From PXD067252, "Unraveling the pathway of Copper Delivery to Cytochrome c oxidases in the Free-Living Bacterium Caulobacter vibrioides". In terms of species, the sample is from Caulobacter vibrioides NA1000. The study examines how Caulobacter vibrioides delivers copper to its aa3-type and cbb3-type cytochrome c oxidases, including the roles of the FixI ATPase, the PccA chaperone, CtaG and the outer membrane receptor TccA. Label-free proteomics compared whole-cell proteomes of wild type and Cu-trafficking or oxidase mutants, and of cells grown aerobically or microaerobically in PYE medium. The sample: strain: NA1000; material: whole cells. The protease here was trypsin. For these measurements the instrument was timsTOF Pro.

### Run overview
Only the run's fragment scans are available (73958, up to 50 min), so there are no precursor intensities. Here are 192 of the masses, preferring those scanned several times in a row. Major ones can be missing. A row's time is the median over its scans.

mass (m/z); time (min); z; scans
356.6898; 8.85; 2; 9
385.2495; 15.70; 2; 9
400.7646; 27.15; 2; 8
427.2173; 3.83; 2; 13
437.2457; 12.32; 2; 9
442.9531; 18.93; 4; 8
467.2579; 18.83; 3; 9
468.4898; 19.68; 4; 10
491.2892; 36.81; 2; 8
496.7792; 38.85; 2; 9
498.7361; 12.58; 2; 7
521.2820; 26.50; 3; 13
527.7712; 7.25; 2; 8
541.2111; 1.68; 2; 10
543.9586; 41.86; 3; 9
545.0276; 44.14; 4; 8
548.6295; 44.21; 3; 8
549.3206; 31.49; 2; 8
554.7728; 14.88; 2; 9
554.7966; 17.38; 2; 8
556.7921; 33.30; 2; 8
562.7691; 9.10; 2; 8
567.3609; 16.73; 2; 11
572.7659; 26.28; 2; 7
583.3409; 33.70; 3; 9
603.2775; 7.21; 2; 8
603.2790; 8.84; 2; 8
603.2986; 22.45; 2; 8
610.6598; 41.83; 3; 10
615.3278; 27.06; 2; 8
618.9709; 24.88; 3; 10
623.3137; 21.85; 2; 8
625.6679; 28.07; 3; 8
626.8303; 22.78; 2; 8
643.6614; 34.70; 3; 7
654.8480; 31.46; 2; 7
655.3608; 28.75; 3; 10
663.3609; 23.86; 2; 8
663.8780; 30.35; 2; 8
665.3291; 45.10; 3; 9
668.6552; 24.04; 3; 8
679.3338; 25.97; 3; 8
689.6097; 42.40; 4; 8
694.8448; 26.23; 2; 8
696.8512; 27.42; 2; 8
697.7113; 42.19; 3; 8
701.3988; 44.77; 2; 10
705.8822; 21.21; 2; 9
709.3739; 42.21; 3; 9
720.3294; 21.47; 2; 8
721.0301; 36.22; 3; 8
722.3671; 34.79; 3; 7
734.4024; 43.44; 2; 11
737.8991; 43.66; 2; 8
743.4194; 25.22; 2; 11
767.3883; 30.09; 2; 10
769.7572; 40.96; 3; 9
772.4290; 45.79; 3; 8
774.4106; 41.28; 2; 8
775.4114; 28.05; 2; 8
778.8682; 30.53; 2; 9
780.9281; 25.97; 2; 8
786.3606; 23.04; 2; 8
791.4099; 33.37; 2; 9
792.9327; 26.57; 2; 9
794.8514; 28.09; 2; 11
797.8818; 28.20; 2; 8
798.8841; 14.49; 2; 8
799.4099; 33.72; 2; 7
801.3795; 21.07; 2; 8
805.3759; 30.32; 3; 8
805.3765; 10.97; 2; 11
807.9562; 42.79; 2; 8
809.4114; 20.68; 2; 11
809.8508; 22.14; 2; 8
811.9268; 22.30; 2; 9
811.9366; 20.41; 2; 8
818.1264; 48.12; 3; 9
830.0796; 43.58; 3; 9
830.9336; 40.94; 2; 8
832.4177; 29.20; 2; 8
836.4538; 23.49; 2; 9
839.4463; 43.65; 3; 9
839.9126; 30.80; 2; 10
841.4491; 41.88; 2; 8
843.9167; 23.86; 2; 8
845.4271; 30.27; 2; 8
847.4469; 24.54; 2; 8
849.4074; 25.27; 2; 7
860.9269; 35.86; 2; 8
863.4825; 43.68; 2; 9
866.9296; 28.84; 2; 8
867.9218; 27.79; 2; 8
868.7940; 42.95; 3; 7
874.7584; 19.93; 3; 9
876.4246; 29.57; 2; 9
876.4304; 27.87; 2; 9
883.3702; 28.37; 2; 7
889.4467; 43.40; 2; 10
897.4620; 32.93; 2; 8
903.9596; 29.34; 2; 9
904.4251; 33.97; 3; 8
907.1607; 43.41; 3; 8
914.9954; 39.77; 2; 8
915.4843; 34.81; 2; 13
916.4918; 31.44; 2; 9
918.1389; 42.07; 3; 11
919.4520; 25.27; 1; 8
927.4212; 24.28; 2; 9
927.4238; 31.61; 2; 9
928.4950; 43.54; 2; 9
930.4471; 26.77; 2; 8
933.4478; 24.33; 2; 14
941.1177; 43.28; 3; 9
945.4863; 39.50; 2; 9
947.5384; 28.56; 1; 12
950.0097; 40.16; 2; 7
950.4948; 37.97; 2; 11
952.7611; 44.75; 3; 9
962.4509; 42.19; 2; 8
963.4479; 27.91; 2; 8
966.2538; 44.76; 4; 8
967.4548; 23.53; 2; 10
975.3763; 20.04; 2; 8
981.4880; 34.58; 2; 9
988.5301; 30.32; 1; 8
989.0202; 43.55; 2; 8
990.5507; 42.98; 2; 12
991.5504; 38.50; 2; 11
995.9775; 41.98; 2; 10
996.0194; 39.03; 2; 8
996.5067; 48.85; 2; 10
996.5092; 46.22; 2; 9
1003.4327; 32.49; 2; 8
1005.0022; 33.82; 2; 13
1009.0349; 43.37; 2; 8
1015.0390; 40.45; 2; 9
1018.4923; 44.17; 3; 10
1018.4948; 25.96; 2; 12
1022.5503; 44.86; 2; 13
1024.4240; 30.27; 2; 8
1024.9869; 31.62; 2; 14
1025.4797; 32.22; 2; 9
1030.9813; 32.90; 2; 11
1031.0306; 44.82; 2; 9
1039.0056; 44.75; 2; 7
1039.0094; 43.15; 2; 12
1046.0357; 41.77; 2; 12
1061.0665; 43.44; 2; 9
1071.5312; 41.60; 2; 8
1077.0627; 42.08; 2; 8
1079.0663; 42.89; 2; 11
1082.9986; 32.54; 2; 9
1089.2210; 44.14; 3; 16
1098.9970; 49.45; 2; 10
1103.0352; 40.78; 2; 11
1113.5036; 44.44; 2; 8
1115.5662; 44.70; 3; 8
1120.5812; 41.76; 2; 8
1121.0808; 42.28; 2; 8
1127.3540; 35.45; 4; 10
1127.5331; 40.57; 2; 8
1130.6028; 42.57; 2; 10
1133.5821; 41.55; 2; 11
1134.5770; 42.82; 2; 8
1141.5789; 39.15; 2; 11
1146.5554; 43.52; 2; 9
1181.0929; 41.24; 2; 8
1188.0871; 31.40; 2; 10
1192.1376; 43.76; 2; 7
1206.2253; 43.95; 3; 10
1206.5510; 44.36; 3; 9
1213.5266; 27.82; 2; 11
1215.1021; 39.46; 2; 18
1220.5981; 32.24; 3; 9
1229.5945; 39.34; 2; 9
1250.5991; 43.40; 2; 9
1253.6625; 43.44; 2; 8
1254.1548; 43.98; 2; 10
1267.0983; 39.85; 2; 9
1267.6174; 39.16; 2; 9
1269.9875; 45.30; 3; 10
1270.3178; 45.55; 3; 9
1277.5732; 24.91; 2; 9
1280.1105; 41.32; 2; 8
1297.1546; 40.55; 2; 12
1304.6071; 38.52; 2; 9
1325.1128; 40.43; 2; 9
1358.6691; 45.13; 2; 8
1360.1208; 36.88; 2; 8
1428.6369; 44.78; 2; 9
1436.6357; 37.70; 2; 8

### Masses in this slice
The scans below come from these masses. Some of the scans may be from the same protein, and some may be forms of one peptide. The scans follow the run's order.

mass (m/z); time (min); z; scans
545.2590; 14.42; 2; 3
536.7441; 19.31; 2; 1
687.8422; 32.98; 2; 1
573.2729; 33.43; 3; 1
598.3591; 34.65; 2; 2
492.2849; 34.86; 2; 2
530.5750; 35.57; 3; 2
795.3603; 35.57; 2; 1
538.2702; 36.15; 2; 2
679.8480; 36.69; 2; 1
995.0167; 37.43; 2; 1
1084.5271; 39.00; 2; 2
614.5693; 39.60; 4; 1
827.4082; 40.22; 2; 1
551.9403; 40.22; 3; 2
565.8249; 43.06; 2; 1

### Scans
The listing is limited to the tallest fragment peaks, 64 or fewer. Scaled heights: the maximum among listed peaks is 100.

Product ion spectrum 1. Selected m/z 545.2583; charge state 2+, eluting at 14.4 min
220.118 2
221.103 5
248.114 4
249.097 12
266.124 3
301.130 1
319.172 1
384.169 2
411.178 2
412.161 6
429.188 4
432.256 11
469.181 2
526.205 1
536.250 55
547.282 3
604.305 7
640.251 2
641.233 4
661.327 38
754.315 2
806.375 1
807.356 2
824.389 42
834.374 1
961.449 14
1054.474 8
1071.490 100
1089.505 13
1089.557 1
Matched peaks:
- 536.25: parent-18^2+
- 824.39: y8
- 661.33: y7
- 961.45: y9
- 1089.51: parent
- 249.10: b2-17
- 432.26: y4
- 604.31: y6
- 412.16: b3-17
- 641.23: b6-17
- 248.11: b2-18
- 429.19: b3
- 266.12: b2
- 547.28: y5
- 469.18: b4-17
- 640.25: b6-18
- 754.32: b7-17
- 411.18: b3-18
- 807.36: y8-17
- 806.38: y8-18
- 319.17: y3
- 526.21: b5-17
- 301.13: int HY
Possible sequences: {"QHYGGDLSGR": "confident"}
From: Urocanate hydratase (hutU, B8H2R9)

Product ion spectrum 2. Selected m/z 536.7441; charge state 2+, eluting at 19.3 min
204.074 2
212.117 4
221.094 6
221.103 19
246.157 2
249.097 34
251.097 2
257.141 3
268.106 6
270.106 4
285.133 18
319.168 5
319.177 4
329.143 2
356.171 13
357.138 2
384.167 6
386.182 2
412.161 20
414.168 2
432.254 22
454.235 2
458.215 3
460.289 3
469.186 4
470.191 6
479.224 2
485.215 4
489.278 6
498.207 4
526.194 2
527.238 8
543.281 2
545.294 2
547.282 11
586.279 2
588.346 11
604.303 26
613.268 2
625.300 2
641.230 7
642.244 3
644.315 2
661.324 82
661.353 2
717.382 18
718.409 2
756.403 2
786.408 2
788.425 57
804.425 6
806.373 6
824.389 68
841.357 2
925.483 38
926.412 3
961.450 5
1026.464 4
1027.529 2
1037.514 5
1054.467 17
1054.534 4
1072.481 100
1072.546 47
Against scan 1, this peptide measures about 17.03 Da lighter. Recurring here: scan 1's y3, y4, y5, y6, y7, y8 and y9. Moved by the same mass: that scan's b2 to 249.10, b3 to 412.16.
Matched peaks:
- 1072.48: parent
- 661.32: y7
- 824.39: y8
- 249.10: b2
- 604.30: y6
- 432.25: y4
- 412.16: b3
- 221.10: a2
- 547.28: y5
- 641.23: b6
- 806.37: y8-18
- 384.17: a3
- 319.17: y3
- 961.45: y9
- 469.19: b4
- 498.21: a5
- 526.19: b5
- 841.36: b8
Possible sequences: {"[Gln->pyro-Glu]-QHYGGDLSGR": "confident"}
From: Urocanate hydratase (hutU, B8H2R9)
Probably co-isolated: FHAEQITAR, 2+, precursor 536.78. Ions: y2 246.16, b2 285.13, b3 356.17, y4 460.29, b4 485.22, y5 588.35, b5 613.27, y7 788.43, y8 925.48

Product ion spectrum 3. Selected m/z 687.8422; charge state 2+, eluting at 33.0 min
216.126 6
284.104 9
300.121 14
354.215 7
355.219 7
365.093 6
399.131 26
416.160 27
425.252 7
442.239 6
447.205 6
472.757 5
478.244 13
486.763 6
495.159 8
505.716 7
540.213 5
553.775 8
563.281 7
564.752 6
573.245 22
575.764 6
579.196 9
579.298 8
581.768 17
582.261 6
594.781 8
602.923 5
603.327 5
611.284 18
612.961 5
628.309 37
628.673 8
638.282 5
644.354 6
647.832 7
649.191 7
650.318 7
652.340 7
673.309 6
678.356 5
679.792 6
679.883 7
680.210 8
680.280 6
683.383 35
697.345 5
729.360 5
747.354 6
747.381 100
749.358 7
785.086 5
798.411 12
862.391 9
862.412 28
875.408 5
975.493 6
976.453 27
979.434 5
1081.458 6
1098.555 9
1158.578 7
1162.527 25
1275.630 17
Matched peaks:
- 747.38: y7
- 628.31: b5
- 683.38: y7-64
- 862.41: y8
- 416.16: int WND
- 976.45: y9
- 1162.53: y10
- 573.25: y10-17^2+
- 611.28: b5-17
- 1275.63: y11
- 581.77: y10^2+
- 478.24: y4
- 798.41: y8-64
- 579.30: y5
- 650.32: y6
- 729.36: y7-18
Possible sequences: {"VLWNDPATGVM[Oxidation]R": "confident"}
From: Urocanate hydratase (hutU, B8H2R9)

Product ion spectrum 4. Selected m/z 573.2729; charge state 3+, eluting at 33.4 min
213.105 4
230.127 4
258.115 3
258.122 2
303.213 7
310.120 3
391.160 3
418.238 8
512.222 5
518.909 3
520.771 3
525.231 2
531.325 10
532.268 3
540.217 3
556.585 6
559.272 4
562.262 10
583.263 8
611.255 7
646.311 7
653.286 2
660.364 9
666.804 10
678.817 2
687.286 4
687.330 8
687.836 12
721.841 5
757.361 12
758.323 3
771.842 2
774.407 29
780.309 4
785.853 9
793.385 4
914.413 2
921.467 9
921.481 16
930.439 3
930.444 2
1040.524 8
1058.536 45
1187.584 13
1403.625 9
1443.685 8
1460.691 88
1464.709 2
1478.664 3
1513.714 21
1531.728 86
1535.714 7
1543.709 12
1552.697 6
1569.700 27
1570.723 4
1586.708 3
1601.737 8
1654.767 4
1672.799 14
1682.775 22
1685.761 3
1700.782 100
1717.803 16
Matched peaks:
- 1460.69: y11
- 1531.73: y12
- 1058.54: y8
- 774.41: y6
- 1513.71: y12-18
- 921.48: y7
- 1717.80: parent
- 1187.58: y9
- 757.36: y12-18^2+
- 687.84: y10^2+ isotope
- 531.33: y4
- 660.36: y5
- 418.24: y3
- 1040.52: y8-18
- 1443.69: y11-17
- 687.33: y10^2+
- 303.21: y2
- 721.84: y11-18^2+
- 230.13: a2
- 520.77: y8-18^2+
- 540.22: int SWEH
- 391.16: int FNE
- 678.82: y10-17^2+
- 258.12: b2
Possible sequences: {"WASWEHFNELDRK": "confident"}
From: Urocanate hydratase (hutU, B8H2R9)

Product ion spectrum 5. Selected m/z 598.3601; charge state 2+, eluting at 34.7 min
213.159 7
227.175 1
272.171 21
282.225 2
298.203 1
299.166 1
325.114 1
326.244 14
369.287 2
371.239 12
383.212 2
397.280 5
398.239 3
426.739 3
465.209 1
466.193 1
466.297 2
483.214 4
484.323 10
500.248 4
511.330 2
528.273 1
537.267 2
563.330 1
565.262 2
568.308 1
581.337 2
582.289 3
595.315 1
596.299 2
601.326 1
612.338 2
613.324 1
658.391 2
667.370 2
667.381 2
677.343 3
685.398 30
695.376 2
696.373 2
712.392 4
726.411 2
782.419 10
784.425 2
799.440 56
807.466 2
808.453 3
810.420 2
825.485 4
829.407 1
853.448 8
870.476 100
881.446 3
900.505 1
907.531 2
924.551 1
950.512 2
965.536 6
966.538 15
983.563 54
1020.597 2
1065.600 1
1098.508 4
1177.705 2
Matched peaks:
- 870.48: y8
- 799.44: y7
- 983.56: y9
- 685.40: y6
- 272.17: y2
- 966.54: y9-17
- 326.24: b3
- 371.24: y3
- 484.32: y4
- 782.42: y7-17
- 853.45: y8-17
- 213.16: b2
- 397.28: b4
- 825.49: b8
- 712.39: b7
- 808.45: b8-17
- 426.74: y8-18^2+
- 807.47: b8-18
- 369.29: a4
- 695.38: b7-17
- 907.53: b9-17
- 667.38: y6-18
- 924.55: b9
- 227.18: int LI
Possible sequences: {"VLIANSNLVPR": "confident"}
From: Urocanate hydratase (hutU, B8H2R9)

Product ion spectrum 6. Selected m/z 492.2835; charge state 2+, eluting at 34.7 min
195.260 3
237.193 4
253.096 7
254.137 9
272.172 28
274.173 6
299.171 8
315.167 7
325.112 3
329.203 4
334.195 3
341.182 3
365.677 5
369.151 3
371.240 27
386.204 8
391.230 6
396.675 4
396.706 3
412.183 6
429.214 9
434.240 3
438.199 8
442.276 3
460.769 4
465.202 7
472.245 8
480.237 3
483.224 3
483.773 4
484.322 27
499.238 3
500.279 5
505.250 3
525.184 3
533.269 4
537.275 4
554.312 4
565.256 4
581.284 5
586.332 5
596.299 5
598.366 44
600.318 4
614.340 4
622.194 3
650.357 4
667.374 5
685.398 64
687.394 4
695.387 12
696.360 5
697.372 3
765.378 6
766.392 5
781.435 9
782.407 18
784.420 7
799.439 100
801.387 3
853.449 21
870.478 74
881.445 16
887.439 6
Compared with scan 5, this peptide measures about 212.15 Da lighter. Shared peaks include scan 5's y2, y3, y4, y6, y7 and y8.
Matched peaks:
- 799.44: y7
- 870.48: y8
- 685.40: y6
- 598.37: y5
- 272.17: y2
- 484.32: y4
- 371.24: y3
- 853.45: y8-17
- 781.44: y7-18
- 299.17: b3
- 386.20: b4
- 315.17: int SNL
- 596.30: b6-17
- 483.77: parent-17^2+
- 483.22: b5-17
- 334.20: y6-18^2+
Possible sequences: {"IANSNLVPR": "confident"}
From: Urocanate hydratase (hutU, B8H2R9)

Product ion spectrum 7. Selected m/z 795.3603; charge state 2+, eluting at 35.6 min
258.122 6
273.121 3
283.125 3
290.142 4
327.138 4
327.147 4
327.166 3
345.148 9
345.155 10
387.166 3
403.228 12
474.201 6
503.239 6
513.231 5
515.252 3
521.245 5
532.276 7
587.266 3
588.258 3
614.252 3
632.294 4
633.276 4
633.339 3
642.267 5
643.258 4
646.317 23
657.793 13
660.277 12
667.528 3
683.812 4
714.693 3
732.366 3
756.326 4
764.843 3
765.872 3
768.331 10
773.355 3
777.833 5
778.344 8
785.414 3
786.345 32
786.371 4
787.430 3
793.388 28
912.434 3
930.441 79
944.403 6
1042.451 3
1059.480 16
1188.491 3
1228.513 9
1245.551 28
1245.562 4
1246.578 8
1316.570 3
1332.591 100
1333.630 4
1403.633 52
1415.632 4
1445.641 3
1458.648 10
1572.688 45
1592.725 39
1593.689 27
Relative to scan 4, the neutral mass is about 128.09 Da lighter. The peaks in common include scan 4's b2. Moved by the same mass: scan 4's y3 to 290.14 (y2 here), y4 to 403.23 (y3 here), y5 to 532.28 (y4 here), y6 to 646.32 (y5 here), y7 to 793.39 (y6 here).
Matched peaks:
- 1332.59: y10
- 930.44: y7
- 1403.63: y11
- 786.35: parent-18^2+
- 793.39: y6
- 646.32: y5
- 1059.48: y8
- 657.79: y10-18^2+
- 403.23: y3
- 660.28: b5
- 345.16: b3
- 532.28: y4
- 944.40: b7
- 258.12: b2
- 474.20: int ASWE
- 513.23: b4-18
- 521.25: y8-18^2+
- 642.27: b5-18
- 327.15: b3-18
- 1245.56: y9
- 290.14: y2
- 515.25: y4-17
- 1042.45: y8-17
- 273.12: y2-17
- 912.43: y7-18
Possible sequences: {"WASWEHFNELDR": "confident"}
From: Urocanate hydratase (hutU, B8H2R9)

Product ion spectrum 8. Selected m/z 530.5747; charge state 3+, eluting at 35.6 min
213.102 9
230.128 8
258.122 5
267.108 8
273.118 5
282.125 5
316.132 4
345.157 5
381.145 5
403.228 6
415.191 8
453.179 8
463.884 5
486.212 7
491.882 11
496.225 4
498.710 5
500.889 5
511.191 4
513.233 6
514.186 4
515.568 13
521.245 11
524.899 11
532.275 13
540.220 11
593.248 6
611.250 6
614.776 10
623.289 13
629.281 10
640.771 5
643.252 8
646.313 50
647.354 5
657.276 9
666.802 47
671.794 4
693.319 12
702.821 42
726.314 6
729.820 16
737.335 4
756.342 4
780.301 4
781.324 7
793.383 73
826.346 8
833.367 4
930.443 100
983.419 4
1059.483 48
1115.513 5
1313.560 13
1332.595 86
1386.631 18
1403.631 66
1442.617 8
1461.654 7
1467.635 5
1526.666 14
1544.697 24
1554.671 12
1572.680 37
Same neutral mass as scan 7, in a different charge state and at about the same time. The peaks in common include that scan's y3, y4, y5, y6, y7, y8, y10 and y11.
Matched peaks:
- 930.44: y7
- 1332.60: y10
- 793.38: y6
- 1403.63: y11
- 646.31: y5
- 1059.48: y8
- 666.80: y10^2+
- 532.28: y4
- 623.29: y9^2+
- 693.32: y11-18^2+
- 521.25: y8-18^2+
- 524.90: parent-17^3+
- 540.22: int SWEH
- 614.78: y9-17^2+
- 629.28: y5-17
- 230.13: a2
- 267.11: int EH
- 403.23: y3
- 513.23: b4-18
- 273.12: y2-17
- 258.12: b2
- 345.16: b3
Possible sequences: {"WASWEHFNELDR": "confident"}
From: Urocanate hydratase (hutU, B8H2R9)

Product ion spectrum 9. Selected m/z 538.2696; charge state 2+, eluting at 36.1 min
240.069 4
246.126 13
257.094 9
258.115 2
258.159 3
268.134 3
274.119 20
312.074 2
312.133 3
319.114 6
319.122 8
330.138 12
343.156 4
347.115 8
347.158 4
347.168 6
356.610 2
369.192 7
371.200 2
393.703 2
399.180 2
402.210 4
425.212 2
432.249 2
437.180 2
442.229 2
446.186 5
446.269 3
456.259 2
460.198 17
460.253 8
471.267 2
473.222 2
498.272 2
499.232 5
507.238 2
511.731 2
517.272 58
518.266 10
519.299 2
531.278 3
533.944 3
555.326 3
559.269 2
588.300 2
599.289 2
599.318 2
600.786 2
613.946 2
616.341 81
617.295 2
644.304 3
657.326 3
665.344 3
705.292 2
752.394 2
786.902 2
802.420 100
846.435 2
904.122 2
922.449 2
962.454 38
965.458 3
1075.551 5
Matched peaks:
- 802.42: y7
- 616.34: y6
- 517.27: y5
- 962.45: y8
- 274.12: b2
- 460.20: b3
- 246.13: a2
- 330.14: y3-17
- 347.12: int C[Carbamidomethyl]W
- 319.12: int C[Carbamidomethyl]W-28
- 460.25: y4
- 347.17: y3
- 446.19: int C[Carbamidomethyl]WV
- 531.28: a4
- 559.27: b4
- 599.32: y6-17
- 456.26: int WVGL
- 473.22: y8-17^2+
Possible sequences: {"IC[Carbamidomethyl]WVGLGDR": "confident"}
From: Urocanate hydratase (hutU, B8H2R9)

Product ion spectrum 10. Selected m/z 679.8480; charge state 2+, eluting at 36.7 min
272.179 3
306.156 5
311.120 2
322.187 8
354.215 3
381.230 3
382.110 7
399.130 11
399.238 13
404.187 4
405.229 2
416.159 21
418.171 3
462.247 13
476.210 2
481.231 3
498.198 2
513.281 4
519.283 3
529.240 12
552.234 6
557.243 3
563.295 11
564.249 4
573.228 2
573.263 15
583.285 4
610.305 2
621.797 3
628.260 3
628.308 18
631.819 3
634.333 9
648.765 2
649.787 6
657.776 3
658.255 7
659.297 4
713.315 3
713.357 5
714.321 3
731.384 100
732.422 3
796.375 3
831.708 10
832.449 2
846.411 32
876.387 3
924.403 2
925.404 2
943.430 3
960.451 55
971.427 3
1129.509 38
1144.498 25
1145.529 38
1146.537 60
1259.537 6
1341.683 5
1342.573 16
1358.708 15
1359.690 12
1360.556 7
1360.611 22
Compared with scan 3, this peptide measures about 15.99 Da lighter. The peaks in common include that scan's b5. Shifted by that mass: scan 3's y4 to 462.25, y6 to 634.33, y7 to 731.38, y8 to 846.41, y9 to 960.45.
Matched peaks:
- 731.38: y7
- 1146.54: y10
- 960.45: y9
- 1129.51: y10-17
- 846.41: y8
- 416.16: int WND
- 628.31: b5
- 462.25: y4
- 399.24: b3
- 529.24: int LWND
- 563.30: y5
- 634.33: y6
- 306.16: y2
- 513.28: b4
- 621.80: y11-17^2+
- 943.43: y9-17
- 381.23: b3-18
- 405.23: y3
Possible sequences: {"VLWNDPATGVMR": "confident"}
From: Urocanate hydratase (hutU, B8H2R9)

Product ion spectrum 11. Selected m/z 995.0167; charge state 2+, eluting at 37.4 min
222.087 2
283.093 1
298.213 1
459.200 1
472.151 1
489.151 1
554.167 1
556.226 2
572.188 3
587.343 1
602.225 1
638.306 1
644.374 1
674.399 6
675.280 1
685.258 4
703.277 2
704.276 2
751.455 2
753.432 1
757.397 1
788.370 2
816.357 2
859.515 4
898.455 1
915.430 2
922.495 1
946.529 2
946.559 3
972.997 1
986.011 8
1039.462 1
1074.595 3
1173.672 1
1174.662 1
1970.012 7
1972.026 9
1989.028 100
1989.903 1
Matched peaks:
- 1989.03: parent
- 986.01: parent-18^2+
- 674.40: y6
- 859.52: y8
- 685.26: b6-18
- 1074.60: y10
- 946.56: y9
- 572.19: b5-18
- 788.37: a7
- 816.36: b7
- 915.43: b8
- 703.28: b6
- 675.28: a6
- 489.15: b4
- 587.34: y11^2+
- 1173.67: y11
Possible sequences: {"EDDETLLVQSGKPVGVFR": "fairly confident"}
From: Urocanate hydratase (hutU, B8H2R9)

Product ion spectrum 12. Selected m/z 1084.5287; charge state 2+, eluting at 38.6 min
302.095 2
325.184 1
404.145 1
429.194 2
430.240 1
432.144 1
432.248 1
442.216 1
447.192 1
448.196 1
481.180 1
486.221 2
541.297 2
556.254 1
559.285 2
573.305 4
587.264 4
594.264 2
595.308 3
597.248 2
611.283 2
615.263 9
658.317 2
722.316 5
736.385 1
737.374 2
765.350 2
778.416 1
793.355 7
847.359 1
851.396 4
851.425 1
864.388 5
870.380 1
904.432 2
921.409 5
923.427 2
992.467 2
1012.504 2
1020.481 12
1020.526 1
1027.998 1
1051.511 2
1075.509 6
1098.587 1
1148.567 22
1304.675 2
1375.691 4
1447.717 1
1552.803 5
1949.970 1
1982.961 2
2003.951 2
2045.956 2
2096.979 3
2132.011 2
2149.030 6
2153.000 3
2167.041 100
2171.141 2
Matched peaks:
- 1148.57: y10
- 1020.48: b10
- 793.36: b7
- 1075.51: parent-18^2+
- 722.32: b6
- 921.41: b9
- 864.39: b8
- 573.31: y5
- 1375.69: y13
- 851.40: y7
- 2096.98: y19
- 1051.51: y9
- 1304.68: y12
- 658.32: b6-64
- 594.26: b5
- 736.39: y6
- 1949.97: y18
- 325.18: int AGVP
- 847.36: b8-17
- 447.19: b4
Possible sequences: {"AM[Oxidation]LDFQAAGVPTVDYGNNIR": "confident"}
From: Urocanate hydratase (hutU, B8H2R9)
Probably co-isolated: LAENGEPGTTIAGNFVYVDAK, 2+, precursor 1083.54. Ions: y4 432.25, y5 595.31, y9 1012.50, y15 1552.80

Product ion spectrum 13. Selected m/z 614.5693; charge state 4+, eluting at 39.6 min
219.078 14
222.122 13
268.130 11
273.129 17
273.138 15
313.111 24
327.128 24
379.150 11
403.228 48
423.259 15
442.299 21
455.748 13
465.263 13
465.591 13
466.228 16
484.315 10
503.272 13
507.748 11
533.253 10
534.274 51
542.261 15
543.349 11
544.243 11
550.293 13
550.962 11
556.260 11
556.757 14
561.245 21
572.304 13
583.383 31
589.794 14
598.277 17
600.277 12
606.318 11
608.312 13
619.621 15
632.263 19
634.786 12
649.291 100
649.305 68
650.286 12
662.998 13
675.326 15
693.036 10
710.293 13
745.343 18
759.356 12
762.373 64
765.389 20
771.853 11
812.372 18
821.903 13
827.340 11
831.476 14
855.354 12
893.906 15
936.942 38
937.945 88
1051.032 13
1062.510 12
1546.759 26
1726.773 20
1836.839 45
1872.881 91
Matched peaks:
- 649.29: y6
- 1872.88: y16
- 762.37: y7
- 534.27: y5
- 403.23: y4
- 936.94: y16^2+
- 583.38: b5
- 1546.76: y13
- 327.13: int PDN
- 561.25: int PDNPH
- 632.26: y6-17
- 745.34: y7-17
- 466.23: y8-17^2+
- 821.90: y14-18^2+
- 465.26: b12^3+
- 503.27: b13^3+
- 572.30: b10^2+
- 600.28: y10^2+
- 1062.51: y9
- 484.32: int KELI
Possible sequences: {"VKELIPDNPHLHNWLDMAGQK": "confident"}
From: Urocanate hydratase (hutU, B8H2R9)

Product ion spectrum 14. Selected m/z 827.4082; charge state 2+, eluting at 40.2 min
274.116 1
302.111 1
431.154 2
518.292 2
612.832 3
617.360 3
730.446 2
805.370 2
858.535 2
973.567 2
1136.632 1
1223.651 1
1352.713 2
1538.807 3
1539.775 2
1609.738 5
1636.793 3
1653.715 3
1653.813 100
Matched peaks:
- 1653.81: parent
- 1538.81: y12
- 617.36: y5
- 1352.71: y11
- 858.54: y7
- 431.15: b3
- 730.45: y6
- 973.57: y8
- 518.29: y4
- 1223.65: y10
- 1136.63: y9
- 302.11: b2
- 274.12: a2
Possible sequences: {"DWESYDKIVETLR": "confident"}
From: Urocanate hydratase (hutU, B8H2R9)

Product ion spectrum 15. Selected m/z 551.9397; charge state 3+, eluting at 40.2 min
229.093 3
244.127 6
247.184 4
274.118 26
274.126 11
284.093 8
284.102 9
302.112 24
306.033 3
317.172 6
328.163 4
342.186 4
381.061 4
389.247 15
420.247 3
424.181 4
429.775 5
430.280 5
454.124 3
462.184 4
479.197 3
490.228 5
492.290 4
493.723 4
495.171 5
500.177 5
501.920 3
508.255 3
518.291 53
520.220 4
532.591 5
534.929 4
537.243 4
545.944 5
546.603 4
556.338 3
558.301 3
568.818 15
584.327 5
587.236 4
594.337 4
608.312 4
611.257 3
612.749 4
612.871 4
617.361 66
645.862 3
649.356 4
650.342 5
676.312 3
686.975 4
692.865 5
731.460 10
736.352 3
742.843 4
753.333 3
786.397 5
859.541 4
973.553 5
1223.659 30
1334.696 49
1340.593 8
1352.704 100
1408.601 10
Same neutral mass as scan 14, at another charge and at about the same time. The peaks in common include scan 14's b2, y4, y5, y8, y10 and y11.
Matched peaks:
- 1352.70: y11
- 617.36: y5
- 518.29: y4
- 1334.70: y11-18
- 1223.66: y10
- 274.12: a2
- 302.11: b2
- 389.25: y3
- 568.82: y9^2+
- 284.10: b2-18
- 244.13: int DK
- 430.28: y7^2+ isotope
- 429.78: y7^2+
- 495.17: int ESYD
- 545.94: parent-18^3+
- 500.18: b4-18
- 973.55: y8
Possible sequences: {"DWESYDKIVETLR": "confident"}
From: Urocanate hydratase (hutU, B8H2R9)

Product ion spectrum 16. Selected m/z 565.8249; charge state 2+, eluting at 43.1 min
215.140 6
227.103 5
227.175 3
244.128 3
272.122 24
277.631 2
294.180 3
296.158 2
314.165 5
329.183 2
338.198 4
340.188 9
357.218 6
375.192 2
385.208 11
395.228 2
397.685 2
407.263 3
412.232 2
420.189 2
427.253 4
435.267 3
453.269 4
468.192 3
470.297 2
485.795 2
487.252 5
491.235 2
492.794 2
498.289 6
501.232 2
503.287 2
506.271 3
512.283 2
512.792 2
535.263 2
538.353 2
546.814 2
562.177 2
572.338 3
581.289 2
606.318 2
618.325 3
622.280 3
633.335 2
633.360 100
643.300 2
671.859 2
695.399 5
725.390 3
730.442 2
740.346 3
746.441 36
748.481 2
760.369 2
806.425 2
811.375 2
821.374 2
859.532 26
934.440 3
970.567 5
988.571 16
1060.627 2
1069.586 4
Matched peaks:
- 633.36: y5
- 746.44: y6
- 859.53: y7
- 272.12: b3
- 988.57: y8
- 385.21: b4
- 340.19: int LPE
- 498.29: b5
- 970.57: y8-18
- 487.25: int PELF
- 227.10: int PE
- 427.25: int AELL
- 453.27: int ELLP
- 294.18: y2
- 227.18: int LL
- 244.13: a3
- 407.26: y3
- 470.30: a5
Possible sequences: {"AAELLPELFK": "confident"}
From: Urocanate hydratase (hutU, B8H2R9)

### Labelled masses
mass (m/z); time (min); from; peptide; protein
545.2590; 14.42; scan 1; QHYGGDLSGR; hutU
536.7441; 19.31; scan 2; [Gln->pyro-Glu]-QHYGGDLSGR; hutU
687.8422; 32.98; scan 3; VLWNDPATGVM[Oxidation]R; hutU
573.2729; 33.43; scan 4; WASWEHFNELDRK; hutU
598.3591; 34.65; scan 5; VLIANSNLVPR; hutU
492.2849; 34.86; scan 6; IANSNLVPR; hutU
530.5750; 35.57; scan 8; WASWEHFNELDR; hutU
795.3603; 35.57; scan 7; WASWEHFNELDR; hutU
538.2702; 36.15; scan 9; IC[Carbamidomethyl]WVGLGDR; hutU
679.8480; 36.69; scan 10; VLWNDPATGVMR; hutU
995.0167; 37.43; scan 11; EDDETLLVQSGKPVGVFR; hutU
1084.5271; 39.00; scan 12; AM[Oxidation]LDFQAAGVPTVDYGNNIR; hutU
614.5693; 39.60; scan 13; VKELIPDNPHLHNWLDMAGQK; hutU
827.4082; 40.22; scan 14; DWESYDKIVETLR; hutU
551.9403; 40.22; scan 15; DWESYDKIVETLR; hutU
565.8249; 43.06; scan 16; AAELLPELFK; hutU

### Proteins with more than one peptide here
- Scans 1, 2, 3, 4, 5, 6, 7, 8, 9, 10, 11, 12, 13, 14, 15 and 16: 12 peptides of Urocanate hydratase (hutU, B8H2R9). These scans cover residues 59-71, 74-91, 99-122, 157-166, 242-251, 307-326, 378-398, 408-416 and 519-530 of its 554 residues.